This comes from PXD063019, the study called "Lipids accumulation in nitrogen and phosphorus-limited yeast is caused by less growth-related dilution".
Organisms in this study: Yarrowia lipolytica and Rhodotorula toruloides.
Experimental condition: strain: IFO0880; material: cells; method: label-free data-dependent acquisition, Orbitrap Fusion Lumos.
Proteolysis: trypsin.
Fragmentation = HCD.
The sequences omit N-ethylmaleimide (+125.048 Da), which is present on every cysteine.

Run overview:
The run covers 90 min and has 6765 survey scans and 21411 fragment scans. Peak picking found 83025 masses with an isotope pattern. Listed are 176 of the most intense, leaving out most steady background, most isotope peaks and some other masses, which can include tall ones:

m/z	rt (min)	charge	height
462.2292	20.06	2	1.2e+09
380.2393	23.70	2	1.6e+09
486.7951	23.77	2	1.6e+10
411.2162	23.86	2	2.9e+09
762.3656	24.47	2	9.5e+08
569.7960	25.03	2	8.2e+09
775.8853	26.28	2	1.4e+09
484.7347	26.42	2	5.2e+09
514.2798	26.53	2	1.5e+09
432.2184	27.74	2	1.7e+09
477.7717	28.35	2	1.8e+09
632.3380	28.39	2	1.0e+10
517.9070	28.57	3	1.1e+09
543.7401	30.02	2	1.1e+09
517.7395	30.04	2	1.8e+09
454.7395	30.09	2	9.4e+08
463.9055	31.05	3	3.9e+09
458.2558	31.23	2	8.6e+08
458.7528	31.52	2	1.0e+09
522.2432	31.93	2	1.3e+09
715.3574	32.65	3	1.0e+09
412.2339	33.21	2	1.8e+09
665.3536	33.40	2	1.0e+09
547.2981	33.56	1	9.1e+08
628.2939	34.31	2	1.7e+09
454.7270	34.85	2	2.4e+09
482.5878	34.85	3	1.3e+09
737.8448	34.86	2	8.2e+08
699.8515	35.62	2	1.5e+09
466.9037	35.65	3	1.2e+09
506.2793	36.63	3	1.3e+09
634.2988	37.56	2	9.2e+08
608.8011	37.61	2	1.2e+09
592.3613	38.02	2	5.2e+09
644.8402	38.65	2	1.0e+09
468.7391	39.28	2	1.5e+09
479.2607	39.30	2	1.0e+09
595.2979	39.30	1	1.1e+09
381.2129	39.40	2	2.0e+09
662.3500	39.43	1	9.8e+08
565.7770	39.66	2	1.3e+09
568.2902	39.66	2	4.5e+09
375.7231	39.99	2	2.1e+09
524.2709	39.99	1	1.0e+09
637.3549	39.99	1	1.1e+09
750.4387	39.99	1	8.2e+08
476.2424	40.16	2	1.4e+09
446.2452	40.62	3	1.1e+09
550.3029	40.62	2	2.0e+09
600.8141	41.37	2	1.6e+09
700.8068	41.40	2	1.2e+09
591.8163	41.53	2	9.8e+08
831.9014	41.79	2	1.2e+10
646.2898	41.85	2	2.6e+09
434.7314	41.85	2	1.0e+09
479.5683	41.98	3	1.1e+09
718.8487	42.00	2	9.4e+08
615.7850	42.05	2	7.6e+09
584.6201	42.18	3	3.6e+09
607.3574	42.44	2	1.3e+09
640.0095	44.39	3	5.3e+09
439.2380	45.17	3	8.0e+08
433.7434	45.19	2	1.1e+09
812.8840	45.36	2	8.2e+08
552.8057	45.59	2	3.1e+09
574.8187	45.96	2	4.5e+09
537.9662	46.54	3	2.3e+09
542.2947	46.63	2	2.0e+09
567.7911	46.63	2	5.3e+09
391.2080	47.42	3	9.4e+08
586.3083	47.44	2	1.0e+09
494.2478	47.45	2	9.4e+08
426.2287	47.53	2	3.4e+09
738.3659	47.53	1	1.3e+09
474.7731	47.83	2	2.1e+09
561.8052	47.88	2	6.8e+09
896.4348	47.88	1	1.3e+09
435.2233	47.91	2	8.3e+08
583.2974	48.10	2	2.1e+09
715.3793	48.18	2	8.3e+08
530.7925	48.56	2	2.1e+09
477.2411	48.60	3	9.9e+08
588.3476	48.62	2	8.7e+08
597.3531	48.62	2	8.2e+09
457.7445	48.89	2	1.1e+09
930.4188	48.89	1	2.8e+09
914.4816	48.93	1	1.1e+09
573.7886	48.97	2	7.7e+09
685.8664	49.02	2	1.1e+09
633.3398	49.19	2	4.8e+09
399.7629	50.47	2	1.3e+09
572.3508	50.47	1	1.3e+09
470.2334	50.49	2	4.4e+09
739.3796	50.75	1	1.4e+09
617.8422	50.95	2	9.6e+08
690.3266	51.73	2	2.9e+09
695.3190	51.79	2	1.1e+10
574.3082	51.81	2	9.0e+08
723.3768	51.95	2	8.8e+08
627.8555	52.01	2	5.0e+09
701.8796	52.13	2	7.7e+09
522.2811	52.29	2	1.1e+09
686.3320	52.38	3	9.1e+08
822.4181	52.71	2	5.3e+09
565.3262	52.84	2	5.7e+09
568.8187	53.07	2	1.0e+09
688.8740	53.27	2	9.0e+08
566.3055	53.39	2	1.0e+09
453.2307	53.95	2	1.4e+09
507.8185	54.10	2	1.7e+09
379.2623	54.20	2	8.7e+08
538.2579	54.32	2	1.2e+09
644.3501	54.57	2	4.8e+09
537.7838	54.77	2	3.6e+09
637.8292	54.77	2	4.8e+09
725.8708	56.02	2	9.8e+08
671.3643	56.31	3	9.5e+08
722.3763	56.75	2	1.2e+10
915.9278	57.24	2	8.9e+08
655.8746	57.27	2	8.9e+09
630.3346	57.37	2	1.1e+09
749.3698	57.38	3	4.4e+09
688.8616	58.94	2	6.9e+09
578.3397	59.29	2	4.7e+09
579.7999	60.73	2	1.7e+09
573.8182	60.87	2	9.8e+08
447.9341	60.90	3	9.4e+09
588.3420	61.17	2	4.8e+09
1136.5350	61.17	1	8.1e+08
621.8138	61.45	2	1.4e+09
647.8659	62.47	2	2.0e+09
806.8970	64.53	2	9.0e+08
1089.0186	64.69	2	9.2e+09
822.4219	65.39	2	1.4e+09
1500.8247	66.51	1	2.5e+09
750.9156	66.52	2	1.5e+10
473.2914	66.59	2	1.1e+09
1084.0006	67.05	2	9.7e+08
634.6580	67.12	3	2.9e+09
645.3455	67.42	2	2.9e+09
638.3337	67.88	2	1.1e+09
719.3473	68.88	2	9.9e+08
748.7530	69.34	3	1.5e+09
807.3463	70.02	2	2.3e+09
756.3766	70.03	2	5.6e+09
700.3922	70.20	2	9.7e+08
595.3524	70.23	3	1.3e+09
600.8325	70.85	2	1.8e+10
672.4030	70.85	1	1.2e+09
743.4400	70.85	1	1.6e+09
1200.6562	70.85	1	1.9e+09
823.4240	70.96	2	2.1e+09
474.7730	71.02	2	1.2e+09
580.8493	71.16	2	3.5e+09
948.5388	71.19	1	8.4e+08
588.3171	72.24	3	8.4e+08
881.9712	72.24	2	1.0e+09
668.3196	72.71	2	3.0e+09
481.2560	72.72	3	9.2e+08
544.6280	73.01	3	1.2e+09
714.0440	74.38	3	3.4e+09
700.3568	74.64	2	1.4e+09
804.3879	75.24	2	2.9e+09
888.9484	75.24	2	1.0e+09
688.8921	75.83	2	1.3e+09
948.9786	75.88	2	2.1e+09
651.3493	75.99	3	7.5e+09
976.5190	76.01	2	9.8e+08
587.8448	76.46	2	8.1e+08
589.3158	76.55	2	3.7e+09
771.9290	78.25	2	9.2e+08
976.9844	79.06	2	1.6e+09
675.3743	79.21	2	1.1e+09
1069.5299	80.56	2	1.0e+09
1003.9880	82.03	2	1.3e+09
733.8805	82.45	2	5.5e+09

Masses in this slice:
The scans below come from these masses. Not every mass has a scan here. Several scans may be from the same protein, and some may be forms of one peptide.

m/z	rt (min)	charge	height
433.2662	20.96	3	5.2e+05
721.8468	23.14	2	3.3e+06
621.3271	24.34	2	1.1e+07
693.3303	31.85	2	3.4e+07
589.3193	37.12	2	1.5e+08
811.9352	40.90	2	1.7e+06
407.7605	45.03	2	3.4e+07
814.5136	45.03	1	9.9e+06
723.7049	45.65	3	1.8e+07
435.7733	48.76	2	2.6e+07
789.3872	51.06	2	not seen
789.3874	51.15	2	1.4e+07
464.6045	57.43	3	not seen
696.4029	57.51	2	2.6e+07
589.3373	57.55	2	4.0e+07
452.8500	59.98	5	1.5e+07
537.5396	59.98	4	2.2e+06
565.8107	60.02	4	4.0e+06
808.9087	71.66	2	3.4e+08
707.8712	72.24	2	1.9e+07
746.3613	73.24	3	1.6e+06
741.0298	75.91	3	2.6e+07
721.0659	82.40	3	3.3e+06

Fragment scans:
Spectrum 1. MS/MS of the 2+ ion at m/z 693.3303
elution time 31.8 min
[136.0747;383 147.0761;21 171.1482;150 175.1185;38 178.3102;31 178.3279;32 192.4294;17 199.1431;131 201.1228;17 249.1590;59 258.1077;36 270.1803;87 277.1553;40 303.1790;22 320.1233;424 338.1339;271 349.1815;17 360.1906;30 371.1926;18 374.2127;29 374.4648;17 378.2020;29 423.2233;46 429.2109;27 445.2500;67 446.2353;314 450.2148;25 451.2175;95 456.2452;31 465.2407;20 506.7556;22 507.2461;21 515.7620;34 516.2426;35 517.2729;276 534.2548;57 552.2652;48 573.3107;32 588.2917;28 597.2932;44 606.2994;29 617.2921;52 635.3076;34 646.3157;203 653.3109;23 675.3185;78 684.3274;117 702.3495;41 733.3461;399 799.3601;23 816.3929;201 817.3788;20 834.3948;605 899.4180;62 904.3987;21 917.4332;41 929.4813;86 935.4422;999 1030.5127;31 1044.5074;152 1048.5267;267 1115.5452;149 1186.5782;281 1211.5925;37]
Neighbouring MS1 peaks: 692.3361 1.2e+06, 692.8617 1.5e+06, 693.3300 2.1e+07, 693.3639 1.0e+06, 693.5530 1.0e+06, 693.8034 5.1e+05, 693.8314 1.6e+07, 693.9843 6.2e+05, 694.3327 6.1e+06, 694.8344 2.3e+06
Proposed peptides:
* SSYLTTSEAPSSR (secure)
Protein: GAF domain-containing protein (FGENESH: predicted gene_2.570, A0A0K3CAH2)
Ions assigned: 935.4422 [y9]; 834.3948 [y8]; 320.1233 [b3-H2O]; 733.3461 [y7]; 136.0747 [Y immonium]; 446.2353 [y4]; 517.2729 [y5]; 338.1339 [b3]; 1048.5267 [y10]; 646.3157 [y6]; 684.3274 [precursor-H2O++]; 451.2175 [b4]; 249.1590 [int(YL-CO)]; 534.2548 [b5-H2O]; 552.2652 [b5]; 423.2233 [a4]; 597.2932 [y11-H2O++]; 917.4332 [y9-H2O]; 277.1553 [int(YL)]; 175.1185 [y1]; 1211.5925 [y11]; 635.3076 [b6-H2O]; 515.7620 [y10-H2O++]; 1030.5127 [y10-H2O]; 360.1906 [int(YLT-H2O)]; 378.2020 [int(YLT)]; 606.2994 [y11++]; 429.2109 [y4-NH3]; 653.3109 [b6]; 147.0761 [a2]; 349.1815 [y3]

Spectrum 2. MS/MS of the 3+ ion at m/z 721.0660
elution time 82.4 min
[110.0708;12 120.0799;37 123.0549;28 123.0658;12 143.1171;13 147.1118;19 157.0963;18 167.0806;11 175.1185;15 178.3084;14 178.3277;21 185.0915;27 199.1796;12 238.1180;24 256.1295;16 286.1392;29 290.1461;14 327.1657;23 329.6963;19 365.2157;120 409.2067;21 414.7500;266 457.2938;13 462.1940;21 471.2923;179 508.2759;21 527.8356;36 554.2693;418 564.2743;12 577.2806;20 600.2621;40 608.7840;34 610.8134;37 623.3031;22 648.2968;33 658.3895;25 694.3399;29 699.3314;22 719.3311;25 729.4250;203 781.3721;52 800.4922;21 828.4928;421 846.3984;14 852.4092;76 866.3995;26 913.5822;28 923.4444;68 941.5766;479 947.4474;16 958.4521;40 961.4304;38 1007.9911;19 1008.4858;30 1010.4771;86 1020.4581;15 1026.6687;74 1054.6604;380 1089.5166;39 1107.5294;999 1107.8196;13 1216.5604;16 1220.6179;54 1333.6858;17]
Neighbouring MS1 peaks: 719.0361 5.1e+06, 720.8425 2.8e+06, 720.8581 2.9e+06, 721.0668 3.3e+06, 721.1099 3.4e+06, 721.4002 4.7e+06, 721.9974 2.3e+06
Proposed peptides:
* RTVSTLAVLIPSAASADVFDK (secure)
Protein: Armadillo-type fold (FGENESH: predicted gene_6.8, A0A0K3CFC4)
Ions assigned: 1107.5294 [y11]; 941.5766 [b9]; 828.4928 [b8]; 554.2693 [y11++]; 1054.6604 [b10]; 414.7500 [b8++]; 729.4250 [b7]; 471.2923 [b9++]; 365.2157 [b7++]; 1010.4771 [y10]; 852.4092 [y8]; 1026.6687 [a10]; 923.4444 [y9]; 1220.6179 [y12]; 781.3721 [y7]; 1089.5166 [y11-H2O]; 610.8134 [y12++]; 120.0799 [F immonium]; 527.8356 [b10++]; 286.1392 [int(ADV)]; 694.3399 [y6]; 913.5822 [a9]; 185.0915 [int(PS)]; 658.3895 [b6]; 238.1180 [int(PSA-H2O)]; 327.1657 [int(PSAA)]; 623.3031 [y5]; 800.4922 [a8]; 409.2067 [y3]; 508.2759 [y4]; 329.6963 [b6++]; 147.1118 [y1]; 157.0963 [int(PS-CO)]; 256.1295 [int(PSA)]; 167.0806 [int(PS-H2O)]
Further peaks fit a co-eluting peptide: GHTAIVEDVAWHNLQEDVFASVGDDR/4 at m/z 720.84, with 175.1185 [y1]; 290.1461 [y2]; 462.1940 [y4]; 648.2968 [y6]; 719.3311 [y7]; 866.3995 [y8]

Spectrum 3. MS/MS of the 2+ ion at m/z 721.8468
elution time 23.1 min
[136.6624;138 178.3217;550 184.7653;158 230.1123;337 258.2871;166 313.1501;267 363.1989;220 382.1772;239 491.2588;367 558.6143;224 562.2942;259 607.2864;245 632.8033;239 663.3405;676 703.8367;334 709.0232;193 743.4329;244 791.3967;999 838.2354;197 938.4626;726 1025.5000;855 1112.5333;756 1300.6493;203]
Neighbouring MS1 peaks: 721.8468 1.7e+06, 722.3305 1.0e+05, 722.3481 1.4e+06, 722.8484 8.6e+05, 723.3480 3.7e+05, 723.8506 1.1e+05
Proposed peptides:
* AASTSSFQTAQTSR (secure)
Protein: GAF domain-containing protein (FGENESH: predicted gene_2.570, A0A0K3CAH2)
Ions assigned: 791.3967 [y7]; 1025.5000 [y9]; 1112.5333 [y10]; 938.4626 [y8]; 663.3405 [y6]; 491.2588 [y4]; 230.1123 [b3]; 313.1501 [b4-H2O]; 562.2942 [y5]; 607.2864 [y11++]; 363.1989 [y3]

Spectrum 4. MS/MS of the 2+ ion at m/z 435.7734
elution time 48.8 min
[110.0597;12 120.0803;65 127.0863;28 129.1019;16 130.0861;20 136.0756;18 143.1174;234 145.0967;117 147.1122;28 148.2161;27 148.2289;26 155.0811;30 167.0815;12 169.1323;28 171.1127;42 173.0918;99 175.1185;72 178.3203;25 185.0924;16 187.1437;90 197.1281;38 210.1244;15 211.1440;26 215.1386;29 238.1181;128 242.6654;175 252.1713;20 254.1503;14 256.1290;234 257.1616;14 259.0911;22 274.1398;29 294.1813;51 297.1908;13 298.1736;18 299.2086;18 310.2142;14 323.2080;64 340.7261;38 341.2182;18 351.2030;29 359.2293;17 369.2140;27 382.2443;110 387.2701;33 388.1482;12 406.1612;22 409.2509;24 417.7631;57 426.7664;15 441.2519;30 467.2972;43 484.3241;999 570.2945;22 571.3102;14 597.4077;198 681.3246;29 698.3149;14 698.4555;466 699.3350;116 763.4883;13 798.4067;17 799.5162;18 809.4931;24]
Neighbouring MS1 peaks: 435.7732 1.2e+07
Proposed peptides:
* ATTLPLVR (secure)
Protein: BY PROTMAP: gi|472581915|gb|EMS19623.1| kinesin family member 20/23 [Rhodosporidium toruloides NP11] gi|647394960|emb|CDR36196.1| RHTO0S01e16358g1_1 [Rhodosporidium toruloides] (FGENESH: predicted gene_1.748, A0A0K3C8F1)
Ions assigned: 484.3241 [y4]; 698.4555 [y6]; 256.1290 [b3-H2O]; 597.4077 [y5]; 242.6654 [y4++]; 145.0967 [a2]; 173.0918 [b2]; 187.1437 [int(TL-CO)]; 175.1185 [y1]; 467.2972 [y4-NH3]; 197.1281 [int(TL-H2O)]; 340.7261 [y6-H2O++]; 387.2701 [y3]; 155.0811 [b2-H2O]; 274.1398 [b3]; 215.1386 [int(TL)]; 369.2140 [b4-H2O]; 211.1440 [int(LP)]; 341.2182 [y6-NH3++]; 299.2086 [y5++]; 426.7664 [precursor-H2O++]; 310.2142 [int(PLV)]; 257.1616 [y2-NH3]

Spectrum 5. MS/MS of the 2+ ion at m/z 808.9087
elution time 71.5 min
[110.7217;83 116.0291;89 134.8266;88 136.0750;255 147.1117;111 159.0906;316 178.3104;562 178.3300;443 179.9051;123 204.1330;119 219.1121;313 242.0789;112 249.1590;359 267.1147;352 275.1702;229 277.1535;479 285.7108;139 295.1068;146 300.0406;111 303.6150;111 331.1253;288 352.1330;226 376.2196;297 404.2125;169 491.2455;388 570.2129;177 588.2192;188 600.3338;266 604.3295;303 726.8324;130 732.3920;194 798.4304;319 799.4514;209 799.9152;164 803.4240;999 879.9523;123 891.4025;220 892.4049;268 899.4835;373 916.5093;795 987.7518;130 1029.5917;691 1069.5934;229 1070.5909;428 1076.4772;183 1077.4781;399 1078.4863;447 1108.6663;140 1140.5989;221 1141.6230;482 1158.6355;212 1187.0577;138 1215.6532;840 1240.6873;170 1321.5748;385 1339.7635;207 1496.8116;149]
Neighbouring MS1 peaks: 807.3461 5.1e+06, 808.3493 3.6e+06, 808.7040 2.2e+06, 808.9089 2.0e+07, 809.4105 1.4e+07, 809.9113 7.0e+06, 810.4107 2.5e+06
Proposed peptides:
* AGSDAGELIAQLSEAGK (secure)
Protein: Armadillo-type fold (FGENESH: predicted gene_6.8, A0A0K3CFC4)
Ions assigned: 803.4240 [y8]; 1215.6532 [y12]; 916.5093 [y9]; 1029.5917 [y10]; 491.2455 [y5]; 899.4835 [y9-NH3]; 604.3295 [y6]; 331.1253 [b4]; 275.1702 [y3]; 1158.6355 [y11]; 732.3920 [y7]; 588.2192 [b7]; 570.2129 [b7-H2O]; 404.2125 [y4]; 204.1330 [y2]; 147.1117 [y1]

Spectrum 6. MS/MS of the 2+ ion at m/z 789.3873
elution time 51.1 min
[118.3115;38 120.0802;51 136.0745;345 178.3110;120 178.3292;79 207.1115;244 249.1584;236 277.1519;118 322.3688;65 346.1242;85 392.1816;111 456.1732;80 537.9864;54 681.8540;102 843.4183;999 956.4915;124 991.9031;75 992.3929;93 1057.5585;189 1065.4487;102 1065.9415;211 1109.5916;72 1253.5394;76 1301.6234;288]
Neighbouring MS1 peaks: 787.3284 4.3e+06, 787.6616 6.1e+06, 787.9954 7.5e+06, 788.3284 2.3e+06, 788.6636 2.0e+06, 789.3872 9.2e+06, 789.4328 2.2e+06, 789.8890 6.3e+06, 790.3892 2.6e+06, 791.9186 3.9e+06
Proposed peptides:
* YLDETLPNEDLQK (probable)
Protein: non-specific serine/threonine protein kinase (AAT19DRAFT_9009, A0A2T0AIV1)
Ions assigned: 843.4183 [y7]; 136.0745 [Y immonium]; 1301.6234 [y11]; 249.1584 [a2]; 1057.5585 [y9]; 956.4915 [y8]; 277.1519 [b2]; 392.1816 [b3]; 346.1242 [int(DET)]; 456.1732 [int(PNED)]

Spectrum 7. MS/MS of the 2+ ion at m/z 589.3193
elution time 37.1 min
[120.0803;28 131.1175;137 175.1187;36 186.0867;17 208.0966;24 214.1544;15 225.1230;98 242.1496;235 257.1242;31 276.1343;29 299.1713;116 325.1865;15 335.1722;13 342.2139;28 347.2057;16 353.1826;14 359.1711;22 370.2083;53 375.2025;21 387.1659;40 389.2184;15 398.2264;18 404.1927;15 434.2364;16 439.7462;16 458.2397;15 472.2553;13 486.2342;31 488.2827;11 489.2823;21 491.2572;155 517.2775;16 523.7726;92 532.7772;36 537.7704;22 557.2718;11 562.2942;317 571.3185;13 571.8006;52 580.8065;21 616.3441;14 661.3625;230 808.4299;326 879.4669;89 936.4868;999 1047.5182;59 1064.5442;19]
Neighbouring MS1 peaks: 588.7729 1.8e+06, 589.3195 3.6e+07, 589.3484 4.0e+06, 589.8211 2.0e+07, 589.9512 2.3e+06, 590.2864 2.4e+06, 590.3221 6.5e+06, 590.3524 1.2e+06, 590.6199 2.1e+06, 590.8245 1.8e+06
Proposed peptides:
* LQGAFVAGSTAR (secure)
Protein: GAF domain-containing protein (FGENESH: predicted gene_2.570, A0A0K3CAH2)
Ions assigned: 936.4868 [y10]; 808.4299 [y8]; 562.2942 [y6]; 242.1496 [b2]; 661.3625 [y7]; 491.2572 [y5]; 299.1713 [b3]; 225.1230 [b2-NH3]; 523.7726 [y11-H2O++]; 879.4669 [y9]; 1047.5182 [y11-NH3]; 370.2083 [b4]; 175.1187 [y1]; 532.7772 [y11++]; 257.1242 [int(QGA)]; 276.1343 [int(GAF)]; 342.2139 [a4]; 120.0803 [F immonium]; 375.2025 [int(GAFV)]; 489.2823 [a5]; 580.8065 [precursor-NH3++]; 1064.5442 [y11]; 186.0867 [int(QG)]; 517.2775 [b5]; 434.2364 [y4]; 347.2057 [y3]; 214.1544 [a2]; 389.2184 [int(AFVA)]; 404.1927 [int(QGAF)]; 616.3441 [b6]; 353.1826 [b4-NH3]

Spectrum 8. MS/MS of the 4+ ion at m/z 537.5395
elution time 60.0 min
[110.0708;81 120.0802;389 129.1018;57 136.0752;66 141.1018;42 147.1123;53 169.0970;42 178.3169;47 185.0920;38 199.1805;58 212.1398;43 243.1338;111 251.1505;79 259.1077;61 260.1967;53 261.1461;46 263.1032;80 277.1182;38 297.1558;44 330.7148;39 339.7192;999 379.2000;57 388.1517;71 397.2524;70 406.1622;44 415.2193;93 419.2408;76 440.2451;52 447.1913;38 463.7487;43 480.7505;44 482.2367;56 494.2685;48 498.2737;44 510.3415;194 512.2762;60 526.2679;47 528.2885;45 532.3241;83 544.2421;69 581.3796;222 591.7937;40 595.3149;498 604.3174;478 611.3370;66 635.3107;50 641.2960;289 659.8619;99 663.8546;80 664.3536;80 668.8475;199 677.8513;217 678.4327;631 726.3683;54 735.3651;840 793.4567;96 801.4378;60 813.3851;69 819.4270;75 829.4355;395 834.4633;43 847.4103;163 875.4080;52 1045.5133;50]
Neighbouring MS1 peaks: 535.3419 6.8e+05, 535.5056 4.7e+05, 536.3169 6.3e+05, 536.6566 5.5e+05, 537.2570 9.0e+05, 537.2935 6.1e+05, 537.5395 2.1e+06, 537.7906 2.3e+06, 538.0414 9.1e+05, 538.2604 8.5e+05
Proposed peptides:
* LSSHGLPHPPPSFDPALHLK (secure)
Protein: GAF domain-containing protein (FGENESH: predicted gene_2.570, A0A0K3CAH2)
Ions assigned: 339.7192 [y6++]; 735.3651 [b14++]; 678.4327 [y6]; 595.3149 [b6]; 604.3174 [b12++]; 829.4355 [b8]; 120.0802 [F immonium]; 641.2960 [int(PPPSFD)]; 581.3796 [y5]; 677.8513 [b13++]; 668.8475 [b13-H2O++]; 510.3415 [y4]; 659.8619 [y12++]; 793.4567 [y7]; 415.2193 [b8++]; 532.3241 [int(PALHL)]; 110.0708 [H immonium]; 263.1032 [int(FD)]; 251.1505 [int(LH)]; 419.2408 [int(PALH)]; 397.2524 [y3]; 544.2421 [int(PPSFD)]; 611.3370 [y11++]; 801.4378 [a8]; 512.2762 [b10++]; 129.1018 [y1-H2O]; 379.2000 [int(PPPS)]; 482.2367 [b5]; 260.1967 [y2]; 147.1123 [y1]; 440.2451 [y12+++]; 526.2679 [int(PPPSF)]; 463.7487 [b9++]; 169.0970 [int(PA)]; 141.1018 [int(PA-CO)]; 185.0920 [int(PS)]; 447.1913 [int(PSFD)]

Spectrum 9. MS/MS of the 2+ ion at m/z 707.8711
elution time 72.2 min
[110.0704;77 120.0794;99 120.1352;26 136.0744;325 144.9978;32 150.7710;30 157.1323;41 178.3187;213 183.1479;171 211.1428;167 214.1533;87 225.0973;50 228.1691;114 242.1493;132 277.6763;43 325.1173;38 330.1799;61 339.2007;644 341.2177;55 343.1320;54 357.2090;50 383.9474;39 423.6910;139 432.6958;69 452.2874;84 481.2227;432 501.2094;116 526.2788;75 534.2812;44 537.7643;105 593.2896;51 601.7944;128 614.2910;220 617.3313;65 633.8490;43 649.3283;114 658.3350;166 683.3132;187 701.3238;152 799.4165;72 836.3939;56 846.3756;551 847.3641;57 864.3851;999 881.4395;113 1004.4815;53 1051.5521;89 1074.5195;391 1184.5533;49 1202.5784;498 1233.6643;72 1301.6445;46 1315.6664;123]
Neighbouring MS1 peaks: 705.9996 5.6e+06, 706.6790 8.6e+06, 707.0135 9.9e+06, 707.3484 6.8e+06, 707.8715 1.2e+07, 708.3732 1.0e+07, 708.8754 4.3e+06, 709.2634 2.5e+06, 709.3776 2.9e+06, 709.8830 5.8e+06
Proposed peptides: no confident match

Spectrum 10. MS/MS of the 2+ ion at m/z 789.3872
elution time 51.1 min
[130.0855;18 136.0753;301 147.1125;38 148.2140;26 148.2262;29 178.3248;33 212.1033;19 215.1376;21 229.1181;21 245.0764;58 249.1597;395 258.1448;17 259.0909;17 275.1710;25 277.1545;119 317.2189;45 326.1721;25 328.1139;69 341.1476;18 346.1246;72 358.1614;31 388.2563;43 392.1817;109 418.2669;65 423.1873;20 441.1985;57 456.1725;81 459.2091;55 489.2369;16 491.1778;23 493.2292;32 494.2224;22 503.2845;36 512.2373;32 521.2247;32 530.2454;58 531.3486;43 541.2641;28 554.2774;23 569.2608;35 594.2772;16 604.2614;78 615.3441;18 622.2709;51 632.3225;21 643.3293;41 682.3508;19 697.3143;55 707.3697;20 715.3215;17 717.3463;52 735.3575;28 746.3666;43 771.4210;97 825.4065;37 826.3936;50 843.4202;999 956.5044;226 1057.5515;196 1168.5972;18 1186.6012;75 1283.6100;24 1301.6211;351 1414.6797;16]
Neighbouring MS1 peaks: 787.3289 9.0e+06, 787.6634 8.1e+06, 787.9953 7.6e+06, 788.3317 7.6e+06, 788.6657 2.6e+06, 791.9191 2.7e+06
The same precursor as scan 6 and at about the same time. Recurring here: scan 6's b2, b3, y7, y8, y9 and y11.
Proposed peptides:
* YLDETLPNEDLQK (secure)
Protein: non-specific serine/threonine protein kinase (AAT19DRAFT_9009, A0A2T0AIV1)
Ions assigned: 843.4202 [y7]; 249.1597 [a2]; 1301.6211 [y11]; 136.0753 [Y immonium]; 956.5044 [y8]; 1057.5515 [y9]; 277.1545 [b2]; 392.1817 [b3]; 456.1725 [int(PNED)]; 604.2614 [b5-H2O]; 1186.6012 [y10]; 346.1246 [int(DET)]; 328.1139 [int(DET-H2O)]; 245.0764 [int(DE)]; 697.3143 [int(PNEDLQ)]; 459.2091 [int(LDET)]; 717.3463 [b6-H2O]; 622.2709 [b5]; 826.3936 [y7-NH3]; 746.3666 [y6]; 388.2563 [y3]; 147.1125 [y1]; 825.4065 [y7-H2O]; 503.2845 [y4]; 493.2292 [a4]; 521.2247 [b4]; 358.1614 [int(LDE)]; 735.3575 [b6]; 275.1710 [y2]; 1283.6100 [y11-H2O]; 229.1181 [int(LD)]; 215.1376 [int(TL)]; 632.3225 [y5]; 212.1033 [int(PN)]; 341.1476 [int(PNE)]; 130.0855 [y1-NH3]; 258.1448 [y2-NH3]; 594.2772 [a5]

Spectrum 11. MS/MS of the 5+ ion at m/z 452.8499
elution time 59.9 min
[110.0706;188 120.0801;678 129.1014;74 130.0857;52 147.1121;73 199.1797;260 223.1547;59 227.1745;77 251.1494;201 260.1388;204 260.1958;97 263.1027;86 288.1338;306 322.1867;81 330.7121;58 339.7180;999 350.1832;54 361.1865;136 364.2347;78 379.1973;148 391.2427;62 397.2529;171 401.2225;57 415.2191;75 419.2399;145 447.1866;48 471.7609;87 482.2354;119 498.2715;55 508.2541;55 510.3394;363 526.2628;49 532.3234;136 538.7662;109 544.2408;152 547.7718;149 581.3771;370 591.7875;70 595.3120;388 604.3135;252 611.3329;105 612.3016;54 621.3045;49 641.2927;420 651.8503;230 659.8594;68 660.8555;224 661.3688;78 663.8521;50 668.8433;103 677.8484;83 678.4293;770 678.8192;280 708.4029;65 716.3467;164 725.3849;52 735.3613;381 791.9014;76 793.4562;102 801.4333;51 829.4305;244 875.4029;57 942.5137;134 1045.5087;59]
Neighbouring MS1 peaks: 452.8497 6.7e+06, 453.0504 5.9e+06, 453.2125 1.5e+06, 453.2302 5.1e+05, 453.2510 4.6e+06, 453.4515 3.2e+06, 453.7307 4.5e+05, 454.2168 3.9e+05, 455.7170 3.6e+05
Against scan 8, this peptide measures about 113.08 Da heavier. The two peak together, so the shorter may have broken off the longer in the ion source. Recurring here: scan 8's y3, y4, y5, y6, y6++, y7, y11++ and y12++. Shifted by that mass, divided by the ion's charge: scan 8's b6 to 708.4029 (b7 here), b8 to 942.5137 (b9 here), b8++ to 471.7609 (b9++ here), b12++ to 660.8555 (b13++ here), b14++ to 791.9014 (b15++ here).
Proposed peptides:
* ILSSHGLPHPPPSFDPALHLK (secure)
Protein: GAF domain-containing protein (FGENESH: predicted gene_2.570, A0A0K3CAH2)
Ions assigned: 339.7180 [y6++]; 678.4293 [y6]; 120.0801 [F immonium]; 641.2927 [int(PPPSFD)]; 581.3771 [y5]; 510.3394 [y4]; 199.1797 [a2]; 651.8503 [b13-H2O++]; 660.8555 [b13++]; 251.1494 [int(LH)]; 110.0706 [H immonium]; 397.2529 [y3]; 544.2408 [int(PPSFD)]; 379.1973 [int(PPPS)]; 419.2399 [int(PALH)]; 532.3234 [int(PALHL)]; 942.5137 [b9]; 611.3329 [y11++]; 793.4562 [y7]; 260.1958 [y2]; 471.7609 [b9++]; 263.1027 [int(FD)]; 322.1867 [int(ALH)]; 364.2347 [int(LHL)]; 227.1745 [b2]; 791.9014 [b15++]; 129.1014 [y1-H2O]; 147.1121 [y1]; 659.8594 [y12++]; 708.4029 [b7]; 223.1547 [int(LH-CO)]; 725.3849 [b14-H2O++]; 130.0857 [y1-NH3]; 526.2628 [int(PPPSF)]; 447.1866 [int(PSFD)]

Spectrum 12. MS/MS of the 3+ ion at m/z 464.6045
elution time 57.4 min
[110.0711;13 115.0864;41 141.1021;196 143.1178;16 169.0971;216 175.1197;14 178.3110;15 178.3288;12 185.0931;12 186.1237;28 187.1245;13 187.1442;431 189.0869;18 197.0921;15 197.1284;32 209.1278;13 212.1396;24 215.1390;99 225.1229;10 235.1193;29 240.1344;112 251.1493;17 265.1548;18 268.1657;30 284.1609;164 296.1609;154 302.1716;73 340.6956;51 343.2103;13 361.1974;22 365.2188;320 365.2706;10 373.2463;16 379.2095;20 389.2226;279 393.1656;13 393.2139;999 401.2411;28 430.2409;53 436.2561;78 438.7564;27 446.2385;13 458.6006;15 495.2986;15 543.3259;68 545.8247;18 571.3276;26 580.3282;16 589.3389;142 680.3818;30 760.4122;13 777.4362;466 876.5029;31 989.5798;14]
Proposed peptides:
* TLSTLVPHLSPAR (secure)
Protein: Armadillo-type fold (FGENESH: predicted gene_6.8, A0A0K3CFC4)
Ions assigned: 777.4362 [y7]; 187.1442 [a2]; 389.2226 [y7++]; 169.0971 [int(PA)]; 141.1021 [int(PA-CO)]; 284.1609 [b3-H2O]; 589.3389 [y11++]; 215.1390 [b2]; 302.1716 [b3]; 543.3259 [y5]; 430.2409 [y4]; 340.6956 [y6++]; 197.1284 [b2-H2O]; 876.5029 [y8]; 680.3818 [y6]; 235.1193 [int(PH)]; 401.2411 [int(STLV)]; 438.7564 [y8++]; 545.8247 [y10++]; 189.0869 [int(ST)]; 251.1493 [int(HL)]; 580.3282 [y11-H2O++]; 495.2986 [y9++]; 458.6006 [precursor-H2O+++]; 175.1197 [y1]; 110.0711 [H immonium]; 343.2103 [y3]; 760.4122 [y7-NH3]; 185.0931 [int(SP)]

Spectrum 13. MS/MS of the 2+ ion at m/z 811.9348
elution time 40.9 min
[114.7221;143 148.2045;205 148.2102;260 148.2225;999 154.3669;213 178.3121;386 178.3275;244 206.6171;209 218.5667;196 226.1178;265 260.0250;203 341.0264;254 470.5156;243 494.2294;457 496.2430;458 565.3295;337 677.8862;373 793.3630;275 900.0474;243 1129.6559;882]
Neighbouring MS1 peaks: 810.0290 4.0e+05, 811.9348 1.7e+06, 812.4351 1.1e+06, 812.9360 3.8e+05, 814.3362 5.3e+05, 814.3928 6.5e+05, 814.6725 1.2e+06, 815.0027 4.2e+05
Proposed peptides: no reliable match

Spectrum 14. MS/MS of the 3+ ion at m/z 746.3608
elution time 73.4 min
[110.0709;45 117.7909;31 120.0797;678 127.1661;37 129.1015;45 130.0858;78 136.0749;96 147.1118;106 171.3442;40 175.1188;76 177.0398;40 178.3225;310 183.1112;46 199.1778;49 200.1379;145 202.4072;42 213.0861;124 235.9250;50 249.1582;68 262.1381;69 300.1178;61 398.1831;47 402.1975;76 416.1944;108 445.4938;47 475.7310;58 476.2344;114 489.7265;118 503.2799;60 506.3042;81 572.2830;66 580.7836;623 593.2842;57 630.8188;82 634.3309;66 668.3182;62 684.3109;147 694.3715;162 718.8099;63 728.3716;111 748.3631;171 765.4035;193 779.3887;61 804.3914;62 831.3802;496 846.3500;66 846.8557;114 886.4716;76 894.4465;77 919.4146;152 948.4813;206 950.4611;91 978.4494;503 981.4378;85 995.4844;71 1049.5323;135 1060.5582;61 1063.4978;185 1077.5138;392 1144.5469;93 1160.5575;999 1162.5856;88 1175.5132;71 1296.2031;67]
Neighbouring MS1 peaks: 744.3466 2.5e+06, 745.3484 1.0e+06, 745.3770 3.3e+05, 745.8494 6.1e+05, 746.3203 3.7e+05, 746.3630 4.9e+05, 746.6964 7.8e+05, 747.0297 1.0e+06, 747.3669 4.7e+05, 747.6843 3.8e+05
Proposed peptides:
* M[+15.9949]IHTGQFFVPDSLNMQIDK (secure)
Protein: BY PROTMAP: gi|342321440|gb|EGU13374.1| ADP-ribose pyrophosphatase [Rhodotorula glutinis ATCC 204091] (FGENESH: predicted gene_2.629, A0A0K3C7C1)
Ions assigned: 1160.5575 [y10]; 120.0797 [F immonium]; 580.7836 [y10++]; 978.4494 [b8]; 831.3802 [b7]; 1077.5138 [b9]; 948.4813 [y8]; 1063.4978 [y9]; 748.3631 [y6]; 684.3109 [b6]; 213.0861 [int(PD)]; 489.7265 [b8++]; 416.1944 [b7++]; 147.1118 [y1]; 130.0858 [y1-NH3]; 262.1381 [y2]; 634.3309 [y5]; 300.1178 [int(PDS)]; 503.2799 [y4]; 398.1831 [b3]; 110.0709 [H immonium]; 129.1015 [y1-H2O]

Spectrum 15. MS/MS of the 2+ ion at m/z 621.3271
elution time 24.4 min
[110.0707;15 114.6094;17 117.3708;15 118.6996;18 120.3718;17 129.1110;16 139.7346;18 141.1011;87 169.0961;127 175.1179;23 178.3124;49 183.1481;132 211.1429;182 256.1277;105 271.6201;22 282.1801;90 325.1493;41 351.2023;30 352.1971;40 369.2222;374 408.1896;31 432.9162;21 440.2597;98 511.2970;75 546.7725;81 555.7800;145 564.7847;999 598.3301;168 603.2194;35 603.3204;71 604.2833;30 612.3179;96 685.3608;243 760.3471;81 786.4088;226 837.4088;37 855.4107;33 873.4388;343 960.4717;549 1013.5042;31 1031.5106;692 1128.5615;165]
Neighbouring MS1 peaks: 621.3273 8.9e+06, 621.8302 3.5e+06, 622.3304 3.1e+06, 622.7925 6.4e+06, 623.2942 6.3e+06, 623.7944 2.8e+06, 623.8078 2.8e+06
Proposed peptides:
* LPASSTSSAAPPR (secure)
Protein: TKL/TKL-ccin protein kinase (FGENESH: predicted gene_7.142, A0A0K3CL12)
Ions assigned: 564.7847 [y12++]; 1031.5106 [y11]; 960.4717 [y10]; 369.2222 [y3]; 685.3608 [y7]; 786.4088 [y8]; 211.1429 [b2]; 598.3301 [y6]; 1128.5615 [y12]; 555.7800 [y12-H2O++]; 183.1481 [a2]; 169.0961 [int(PA)]; 256.1277 [int(PAS)]; 440.2597 [y4]; 612.3179 [precursor-H2O++]; 282.1801 [b3]; 141.1011 [int(PA-CO)]; 511.2970 [y5]; 352.1971 [y3-NH3]; 855.4107 [b10-H2O]; 1013.5042 [y11-H2O]; 351.2023 [b4-H2O]; 175.1179 [y1]

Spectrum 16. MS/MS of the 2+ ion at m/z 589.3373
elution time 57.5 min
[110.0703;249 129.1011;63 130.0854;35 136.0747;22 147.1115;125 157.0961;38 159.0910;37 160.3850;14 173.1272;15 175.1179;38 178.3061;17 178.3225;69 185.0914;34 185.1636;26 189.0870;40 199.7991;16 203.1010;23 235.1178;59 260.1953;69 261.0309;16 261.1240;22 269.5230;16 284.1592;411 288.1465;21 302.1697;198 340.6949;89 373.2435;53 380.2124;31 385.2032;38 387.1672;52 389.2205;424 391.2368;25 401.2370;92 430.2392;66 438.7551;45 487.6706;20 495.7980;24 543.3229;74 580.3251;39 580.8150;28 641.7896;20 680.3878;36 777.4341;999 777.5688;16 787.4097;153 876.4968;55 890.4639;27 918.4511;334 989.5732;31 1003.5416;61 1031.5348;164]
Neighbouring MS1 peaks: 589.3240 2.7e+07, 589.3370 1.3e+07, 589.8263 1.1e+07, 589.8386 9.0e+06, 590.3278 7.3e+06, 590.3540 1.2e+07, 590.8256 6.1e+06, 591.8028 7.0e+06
Against scan 12, this peptide measures about 214.13 Da lighter. Recurring here: scan 12's y4, y5, y6, y6++, y7, y7++, y8 and y8++.
Proposed peptides:
* STLVPHLSPAR (secure)
Protein: Armadillo-type fold (FGENESH: predicted gene_6.8, A0A0K3CFC4)
Ions assigned: 777.4341 [y7]; 389.2205 [y7++]; 284.1592 [b3-H2O]; 110.0703 [H immonium]; 302.1697 [b3]; 401.2370 [b4]; 340.6949 [y6++]; 543.3229 [y5]; 430.2392 [y4]; 1003.5416 [b10]; 235.1178 [int(PH)]; 876.4968 [y8]; 373.2435 [a4]; 438.7551 [y8++]; 189.0870 [b2]; 580.3251 [precursor-H2O++]; 175.1179 [y1]; 157.0961 [int(SP-CO)]; 680.3878 [y6]; 185.0914 [int(SP)]; 380.2124 [y7-H2O++]; 989.5732 [y9]; 580.8150 [precursor-NH3++]

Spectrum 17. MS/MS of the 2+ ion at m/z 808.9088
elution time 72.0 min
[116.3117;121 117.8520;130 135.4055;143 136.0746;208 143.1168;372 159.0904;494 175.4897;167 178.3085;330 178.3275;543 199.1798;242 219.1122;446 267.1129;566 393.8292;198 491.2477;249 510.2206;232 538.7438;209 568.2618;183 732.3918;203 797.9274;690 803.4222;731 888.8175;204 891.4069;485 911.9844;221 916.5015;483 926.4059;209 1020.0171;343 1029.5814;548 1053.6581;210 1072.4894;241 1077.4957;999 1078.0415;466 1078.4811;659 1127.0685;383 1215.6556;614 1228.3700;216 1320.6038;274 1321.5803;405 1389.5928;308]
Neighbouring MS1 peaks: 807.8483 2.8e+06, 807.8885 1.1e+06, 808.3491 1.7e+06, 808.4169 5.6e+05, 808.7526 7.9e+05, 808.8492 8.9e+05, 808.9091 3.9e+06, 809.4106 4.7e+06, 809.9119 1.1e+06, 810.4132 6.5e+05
Same precursor as scan 5 and at about the same time. Recurring here: that scan's y5, y7, y8, y9, y10 and y12.
Proposed peptides:
* AGSDAGELIAQLSEAGK (probable)
Protein: Armadillo-type fold (FGENESH: predicted gene_6.8, A0A0K3CFC4)
Ions assigned: 803.4222 [y8]; 1215.6556 [y12]; 1029.5814 [y10]; 916.5015 [y9]; 491.2477 [y5]; 732.3918 [y7]

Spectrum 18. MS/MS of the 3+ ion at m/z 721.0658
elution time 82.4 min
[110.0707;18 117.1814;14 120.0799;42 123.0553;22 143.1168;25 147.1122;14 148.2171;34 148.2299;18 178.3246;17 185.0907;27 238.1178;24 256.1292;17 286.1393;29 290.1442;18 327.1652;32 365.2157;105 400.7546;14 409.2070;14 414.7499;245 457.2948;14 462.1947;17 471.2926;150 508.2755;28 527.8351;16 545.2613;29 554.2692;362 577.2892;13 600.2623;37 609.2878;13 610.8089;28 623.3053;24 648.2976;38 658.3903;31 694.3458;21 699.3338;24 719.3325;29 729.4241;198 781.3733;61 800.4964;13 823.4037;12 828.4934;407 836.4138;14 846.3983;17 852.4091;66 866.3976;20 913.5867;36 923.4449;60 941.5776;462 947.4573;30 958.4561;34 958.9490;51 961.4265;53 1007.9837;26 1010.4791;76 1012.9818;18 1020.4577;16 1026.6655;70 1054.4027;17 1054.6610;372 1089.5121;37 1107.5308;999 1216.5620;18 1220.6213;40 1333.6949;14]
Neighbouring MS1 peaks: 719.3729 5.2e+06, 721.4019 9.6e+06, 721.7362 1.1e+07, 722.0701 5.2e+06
Same precursor as scan 2 and at about the same time. Recurring here: scan 2's y7, y8, y9, y10, y11, y11++, y12 and y12++.
Proposed peptides:
* RTVSTLAVLIPSAASADVFDK (secure)
Protein: Armadillo-type fold (FGENESH: predicted gene_6.8, A0A0K3CFC4)
Ions assigned: 1107.5308 [y11]; 941.5776 [b9]; 828.4934 [b8]; 1054.6610 [b10]; 554.2692 [y11++]; 414.7499 [b8++]; 729.4241 [b7]; 471.2926 [b9++]; 365.2157 [b7++]; 1010.4791 [y10]; 1026.6655 [a10]; 852.4091 [y8]; 781.3733 [y7]; 923.4449 [y9]; 120.0799 [F immonium]; 1220.6213 [y12]; 1089.5121 [y11-H2O]; 913.5867 [a9]; 327.1652 [int(PSAA)]; 658.3903 [b6]; 545.2613 [y11-H2O++]; 286.1393 [int(ADV)]; 610.8089 [y12++]; 508.2755 [y4]; 185.0907 [int(PS)]; 623.3053 [y5]; 238.1178 [int(PSA-H2O)]; 694.3458 [y6]; 256.1292 [int(PSA)]; 527.8351 [b10++]; 147.1122 [y1]; 1333.6949 [y13]; 409.2070 [y3]; 800.4964 [a8]
Further peaks fit a co-eluting peptide: GHTAIVEDVAWHNLQEDVFASVGDDR/4 at m/z 720.84, with 290.1442 [y2]; 462.1947 [y4]; 648.2976 [y6]; 719.3325 [y7]; 866.3976 [y8]

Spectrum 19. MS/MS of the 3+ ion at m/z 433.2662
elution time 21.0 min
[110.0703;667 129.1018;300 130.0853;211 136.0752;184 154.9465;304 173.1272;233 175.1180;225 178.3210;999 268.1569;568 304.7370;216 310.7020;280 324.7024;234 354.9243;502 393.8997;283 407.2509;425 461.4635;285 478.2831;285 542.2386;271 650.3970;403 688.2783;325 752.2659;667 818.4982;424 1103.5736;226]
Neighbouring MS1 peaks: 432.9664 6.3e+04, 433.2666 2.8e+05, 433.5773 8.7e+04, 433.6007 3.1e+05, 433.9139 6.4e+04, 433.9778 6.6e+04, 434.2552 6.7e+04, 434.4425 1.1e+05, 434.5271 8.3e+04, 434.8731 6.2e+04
Proposed peptides:
* RIHQIAVHPVK (probable)
Protein: non-specific serine/threonine protein kinase (AAT19DRAFT_9009, A0A2T0AIV1)
Ions assigned: 110.0703 [H immonium]; 268.1569 [b4++]; 407.2509 [b3]; 818.4982 [b7]; 650.3970 [y6]; 129.1018 [y1-H2O]; 478.2831 [b8++]; 324.7024 [b5++]; 130.0853 [y1-NH3]

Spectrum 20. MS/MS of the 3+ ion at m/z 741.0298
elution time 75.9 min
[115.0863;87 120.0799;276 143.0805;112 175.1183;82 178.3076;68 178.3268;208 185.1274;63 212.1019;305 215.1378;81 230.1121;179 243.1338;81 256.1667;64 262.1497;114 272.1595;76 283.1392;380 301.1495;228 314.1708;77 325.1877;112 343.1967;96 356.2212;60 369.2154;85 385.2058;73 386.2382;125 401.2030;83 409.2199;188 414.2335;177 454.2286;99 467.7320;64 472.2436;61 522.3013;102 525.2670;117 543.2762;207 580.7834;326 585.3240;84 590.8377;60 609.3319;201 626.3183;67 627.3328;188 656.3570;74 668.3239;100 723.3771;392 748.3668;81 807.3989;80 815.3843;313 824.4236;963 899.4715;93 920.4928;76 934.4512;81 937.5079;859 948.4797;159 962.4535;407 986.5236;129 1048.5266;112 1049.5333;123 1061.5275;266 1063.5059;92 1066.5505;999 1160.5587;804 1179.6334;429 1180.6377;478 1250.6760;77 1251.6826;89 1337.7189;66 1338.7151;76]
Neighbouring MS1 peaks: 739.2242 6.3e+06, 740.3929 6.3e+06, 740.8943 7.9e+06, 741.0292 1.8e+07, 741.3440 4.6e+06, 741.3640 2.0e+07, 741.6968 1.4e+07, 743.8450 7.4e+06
Against scan 14, this peptide measures about 15.99 Da lighter. Shared peaks include scan 14's y6, y8, y9, y10 and y10++. Shifted by that mass: that scan's b6 to 668.3239, b7 to 815.3843, b8 to 962.4535, b9 to 1061.5275.
Proposed peptides:
* MIHTGQFFVPDSLNMQIDK (probable)
Protein: BY PROTMAP: gi|342321440|gb|EGU13374.1| ADP-ribose pyrophosphatase [Rhodotorula glutinis ATCC 204091] (FGENESH: predicted gene_2.629, A0A0K3C7C1)
Ions assigned: 1160.5587 [y10]; 962.4535 [b8]; 580.7834 [y10++]; 815.3843 [b7]; 120.0799 [F immonium]; 1061.5275 [b9]; 948.4797 [y8]; 668.3239 [b6]; 1063.5059 [y9]; 748.3668 [y6]
Further peaks fit a co-eluting peptide: AASALEITNSIFSR/2 at m/z 740.39, with 143.0805 [b2]; 175.1183 [y1]; 230.1121 [b3]; 262.1497 [y2]; 301.1495 [b4]; 409.2199 [y3]; 414.2335 [b5]; 522.3013 [y4]; 543.2762 [b6]; 609.3319 [y5]; 656.3570 [b7]; 723.3771 [y6]; 824.4236 [y7]; 937.5079 [y8]; 1066.5505 [y9]; 1179.6334 [y10]; 1250.6760 [y11]

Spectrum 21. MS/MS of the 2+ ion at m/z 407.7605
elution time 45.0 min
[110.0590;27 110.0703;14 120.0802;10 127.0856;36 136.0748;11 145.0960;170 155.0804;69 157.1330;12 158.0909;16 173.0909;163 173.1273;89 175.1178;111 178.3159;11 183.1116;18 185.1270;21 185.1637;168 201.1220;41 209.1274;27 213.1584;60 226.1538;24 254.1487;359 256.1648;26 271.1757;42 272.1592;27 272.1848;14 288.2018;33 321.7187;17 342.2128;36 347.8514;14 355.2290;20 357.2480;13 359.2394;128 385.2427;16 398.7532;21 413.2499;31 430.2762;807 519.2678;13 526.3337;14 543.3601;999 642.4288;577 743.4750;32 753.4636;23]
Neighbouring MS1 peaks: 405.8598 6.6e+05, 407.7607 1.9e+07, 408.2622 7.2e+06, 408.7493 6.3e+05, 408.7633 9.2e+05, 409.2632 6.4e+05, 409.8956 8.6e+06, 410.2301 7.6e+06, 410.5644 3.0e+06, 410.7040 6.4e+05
Proposed peptides:
* ATVIAALR (secure)
Protein: Armadillo-type fold (FGENESH: predicted gene_6.8, A0A0K3CFC4)
Ions assigned: 543.3601 [y5]; 430.2762 [y4]; 642.4288 [y6]; 254.1487 [b3-H2O]; 145.0960 [a2]; 185.1637 [int(VI-CO)]; 173.0909 [b2]; 359.2394 [y3]; 175.1178 [y1]; 173.1273 [int(TV-CO)]; 155.0804 [b2-H2O]; 213.1584 [int(VI)]; 271.1757 [y2-NH3]; 201.1220 [int(TV)]; 342.2128 [y3-NH3]; 288.2018 [y2]; 743.4750 [y7]; 413.2499 [y4-NH3]; 272.1592 [b3]; 256.1648 [int(IAA)]; 185.1270 [int(IA)]; 398.7532 [precursor-H2O++]; 183.1116 [int(TV-H2O)]; 321.7187 [y6++]; 158.0909 [y1-NH3]; 385.2427 [b4]; 526.3337 [y5-NH3]; 272.1848 [y5++]; 357.2480 [a4]; 157.1330 [int(IA-CO)]

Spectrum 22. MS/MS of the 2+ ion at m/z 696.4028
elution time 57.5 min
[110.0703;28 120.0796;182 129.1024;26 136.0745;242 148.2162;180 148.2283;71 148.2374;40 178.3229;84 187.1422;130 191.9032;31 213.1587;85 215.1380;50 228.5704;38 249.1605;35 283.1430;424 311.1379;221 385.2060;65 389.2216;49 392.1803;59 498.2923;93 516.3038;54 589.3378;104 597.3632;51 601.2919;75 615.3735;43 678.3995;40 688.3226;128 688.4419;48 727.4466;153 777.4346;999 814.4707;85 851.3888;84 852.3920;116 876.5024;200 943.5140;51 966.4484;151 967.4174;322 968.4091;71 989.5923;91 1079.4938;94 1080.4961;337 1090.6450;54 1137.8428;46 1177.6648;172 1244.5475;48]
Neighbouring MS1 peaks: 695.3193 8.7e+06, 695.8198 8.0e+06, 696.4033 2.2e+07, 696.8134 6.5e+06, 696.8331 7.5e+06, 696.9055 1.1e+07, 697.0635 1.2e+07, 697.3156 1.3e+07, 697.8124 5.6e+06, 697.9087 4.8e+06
Same neutral mass as scan 12, in a different charge state and at about the same time. The peaks in common include that scan's b2, y7, y7++, y8 and y11++.
Proposed peptides:
* TLSTLVPHLSPAR (probable)
Protein: Armadillo-type fold (FGENESH: predicted gene_6.8, A0A0K3CFC4)
Ions assigned: 777.4346 [y7]; 876.5024 [y8]; 1177.6648 [y11]; 187.1422 [a2]; 589.3378 [y11++]; 498.2923 [b5-H2O]; 989.5923 [y9]; 385.2060 [b4-H2O]; 516.3038 [b5]; 1090.6450 [y10]; 597.3632 [b6-H2O]; 215.1380 [b2]; 389.2216 [y7++]; 615.3735 [b6]; 110.0703 [H immonium]
Further peaks fit a co-eluting peptide: FYIDYSGPANDK/2 at m/z 695.32, with 311.1379 [b2]; 601.2919 [y6]; 688.3226 [y7]; 851.3888 [y8]; 1079.4938 [y10]

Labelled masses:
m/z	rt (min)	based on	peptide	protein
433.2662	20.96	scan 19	RIHQIAVHPVK	non-specific serine/threonine protein kinase (A0A2T0AIV1)
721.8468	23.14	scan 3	AASTSSFQTAQTSR	GAF domain-containing protein (A0A0K3CAH2)
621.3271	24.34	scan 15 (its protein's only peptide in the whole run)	LPASSTSSAAPPR	TKL/TKL-ccin protein kinase (A0A0K3CL12) (rests on one peptide)
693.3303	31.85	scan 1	SSYLTTSEAPSSR	GAF domain-containing protein (A0A0K3CAH2)
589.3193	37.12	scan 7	LQGAFVAGSTAR	GAF domain-containing protein (A0A0K3CAH2)
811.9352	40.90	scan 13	not assigned	-
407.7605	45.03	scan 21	ATVIAALR	Armadillo-type fold (A0A0K3CFC4)
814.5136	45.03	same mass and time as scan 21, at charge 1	ATVIAALR	Armadillo-type fold (A0A0K3CFC4)
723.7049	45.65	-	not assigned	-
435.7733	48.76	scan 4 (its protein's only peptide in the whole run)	ATTLPLVR	BY PROTMAP: gi|472581915|gb|EMS19623.1| kinesin family member 20/23 [Rhodosporidium toruloides NP11] gi|647394960|emb|CDR36196.1| RHTO0S01e16358g1_1 [Rhodosporidium toruloides] (A0A0K3C8F1) (rests on one peptide)
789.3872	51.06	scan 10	YLDETLPNEDLQK	non-specific serine/threonine protein kinase (A0A2T0AIV1)
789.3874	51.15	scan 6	YLDETLPNEDLQK	non-specific serine/threonine protein kinase (A0A2T0AIV1)
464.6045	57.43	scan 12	TLSTLVPHLSPAR	Armadillo-type fold (A0A0K3CFC4)
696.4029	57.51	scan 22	TLSTLVPHLSPAR	Armadillo-type fold (A0A0K3CFC4)
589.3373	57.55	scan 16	STLVPHLSPAR	Armadillo-type fold (A0A0K3CFC4)
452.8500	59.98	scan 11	ILSSHGLPHPPPSFDPALHLK	GAF domain-containing protein (A0A0K3CAH2)
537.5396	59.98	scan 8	LSSHGLPHPPPSFDPALHLK	GAF domain-containing protein (A0A0K3CAH2)
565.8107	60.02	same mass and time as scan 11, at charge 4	ILSSHGLPHPPPSFDPALHLK	GAF domain-containing protein (A0A0K3CAH2)
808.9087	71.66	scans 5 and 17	AGSDAGELIAQLSEAGK	Armadillo-type fold (A0A0K3CFC4)
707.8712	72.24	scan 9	not assigned	-
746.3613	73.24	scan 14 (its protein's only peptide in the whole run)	M[+15.9949]IHTGQFFVPDSLNMQIDK	BY PROTMAP: gi|342321440|gb|EGU13374.1| ADP-ribose pyrophosphatase [Rhodotorula glutinis ATCC 204091] (A0A0K3C7C1) (rests on one peptide)
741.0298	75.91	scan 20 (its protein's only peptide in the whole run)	MIHTGQFFVPDSLNMQIDK	BY PROTMAP: gi|342321440|gb|EGU13374.1| ADP-ribose pyrophosphatase [Rhodotorula glutinis ATCC 204091] (A0A0K3C7C1) (rests on one peptide)
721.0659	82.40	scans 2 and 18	RTVSTLAVLIPSAASADVFDK	Armadillo-type fold (A0A0K3CFC4)

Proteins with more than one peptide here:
- Scans 1, 3, 7, 8 and 11: 5 peptides of GAF domain-containing protein (FGENESH: predicted gene_2.570, A0A0K3CAH2). These scans cover residues 56-69, 218-230, 425-436 and 588-608 of its 686 residues.
- Scans 2, 5, 12, 16, 17, 18, 21 and 22: 5 peptides of Armadillo-type fold (FGENESH: predicted gene_6.8, A0A0K3CFC4). These scans cover residues 71-83, 195-215, 835-851 and 1046-1053 of its 1290 residues.
- Scans 6, 10 and 19: 2 peptides of non-specific serine/threonine protein kinase (AAT19DRAFT_9009, A0A2T0AIV1). These scans cover residues 389-401 and 1366-1376 of its 1696 residues.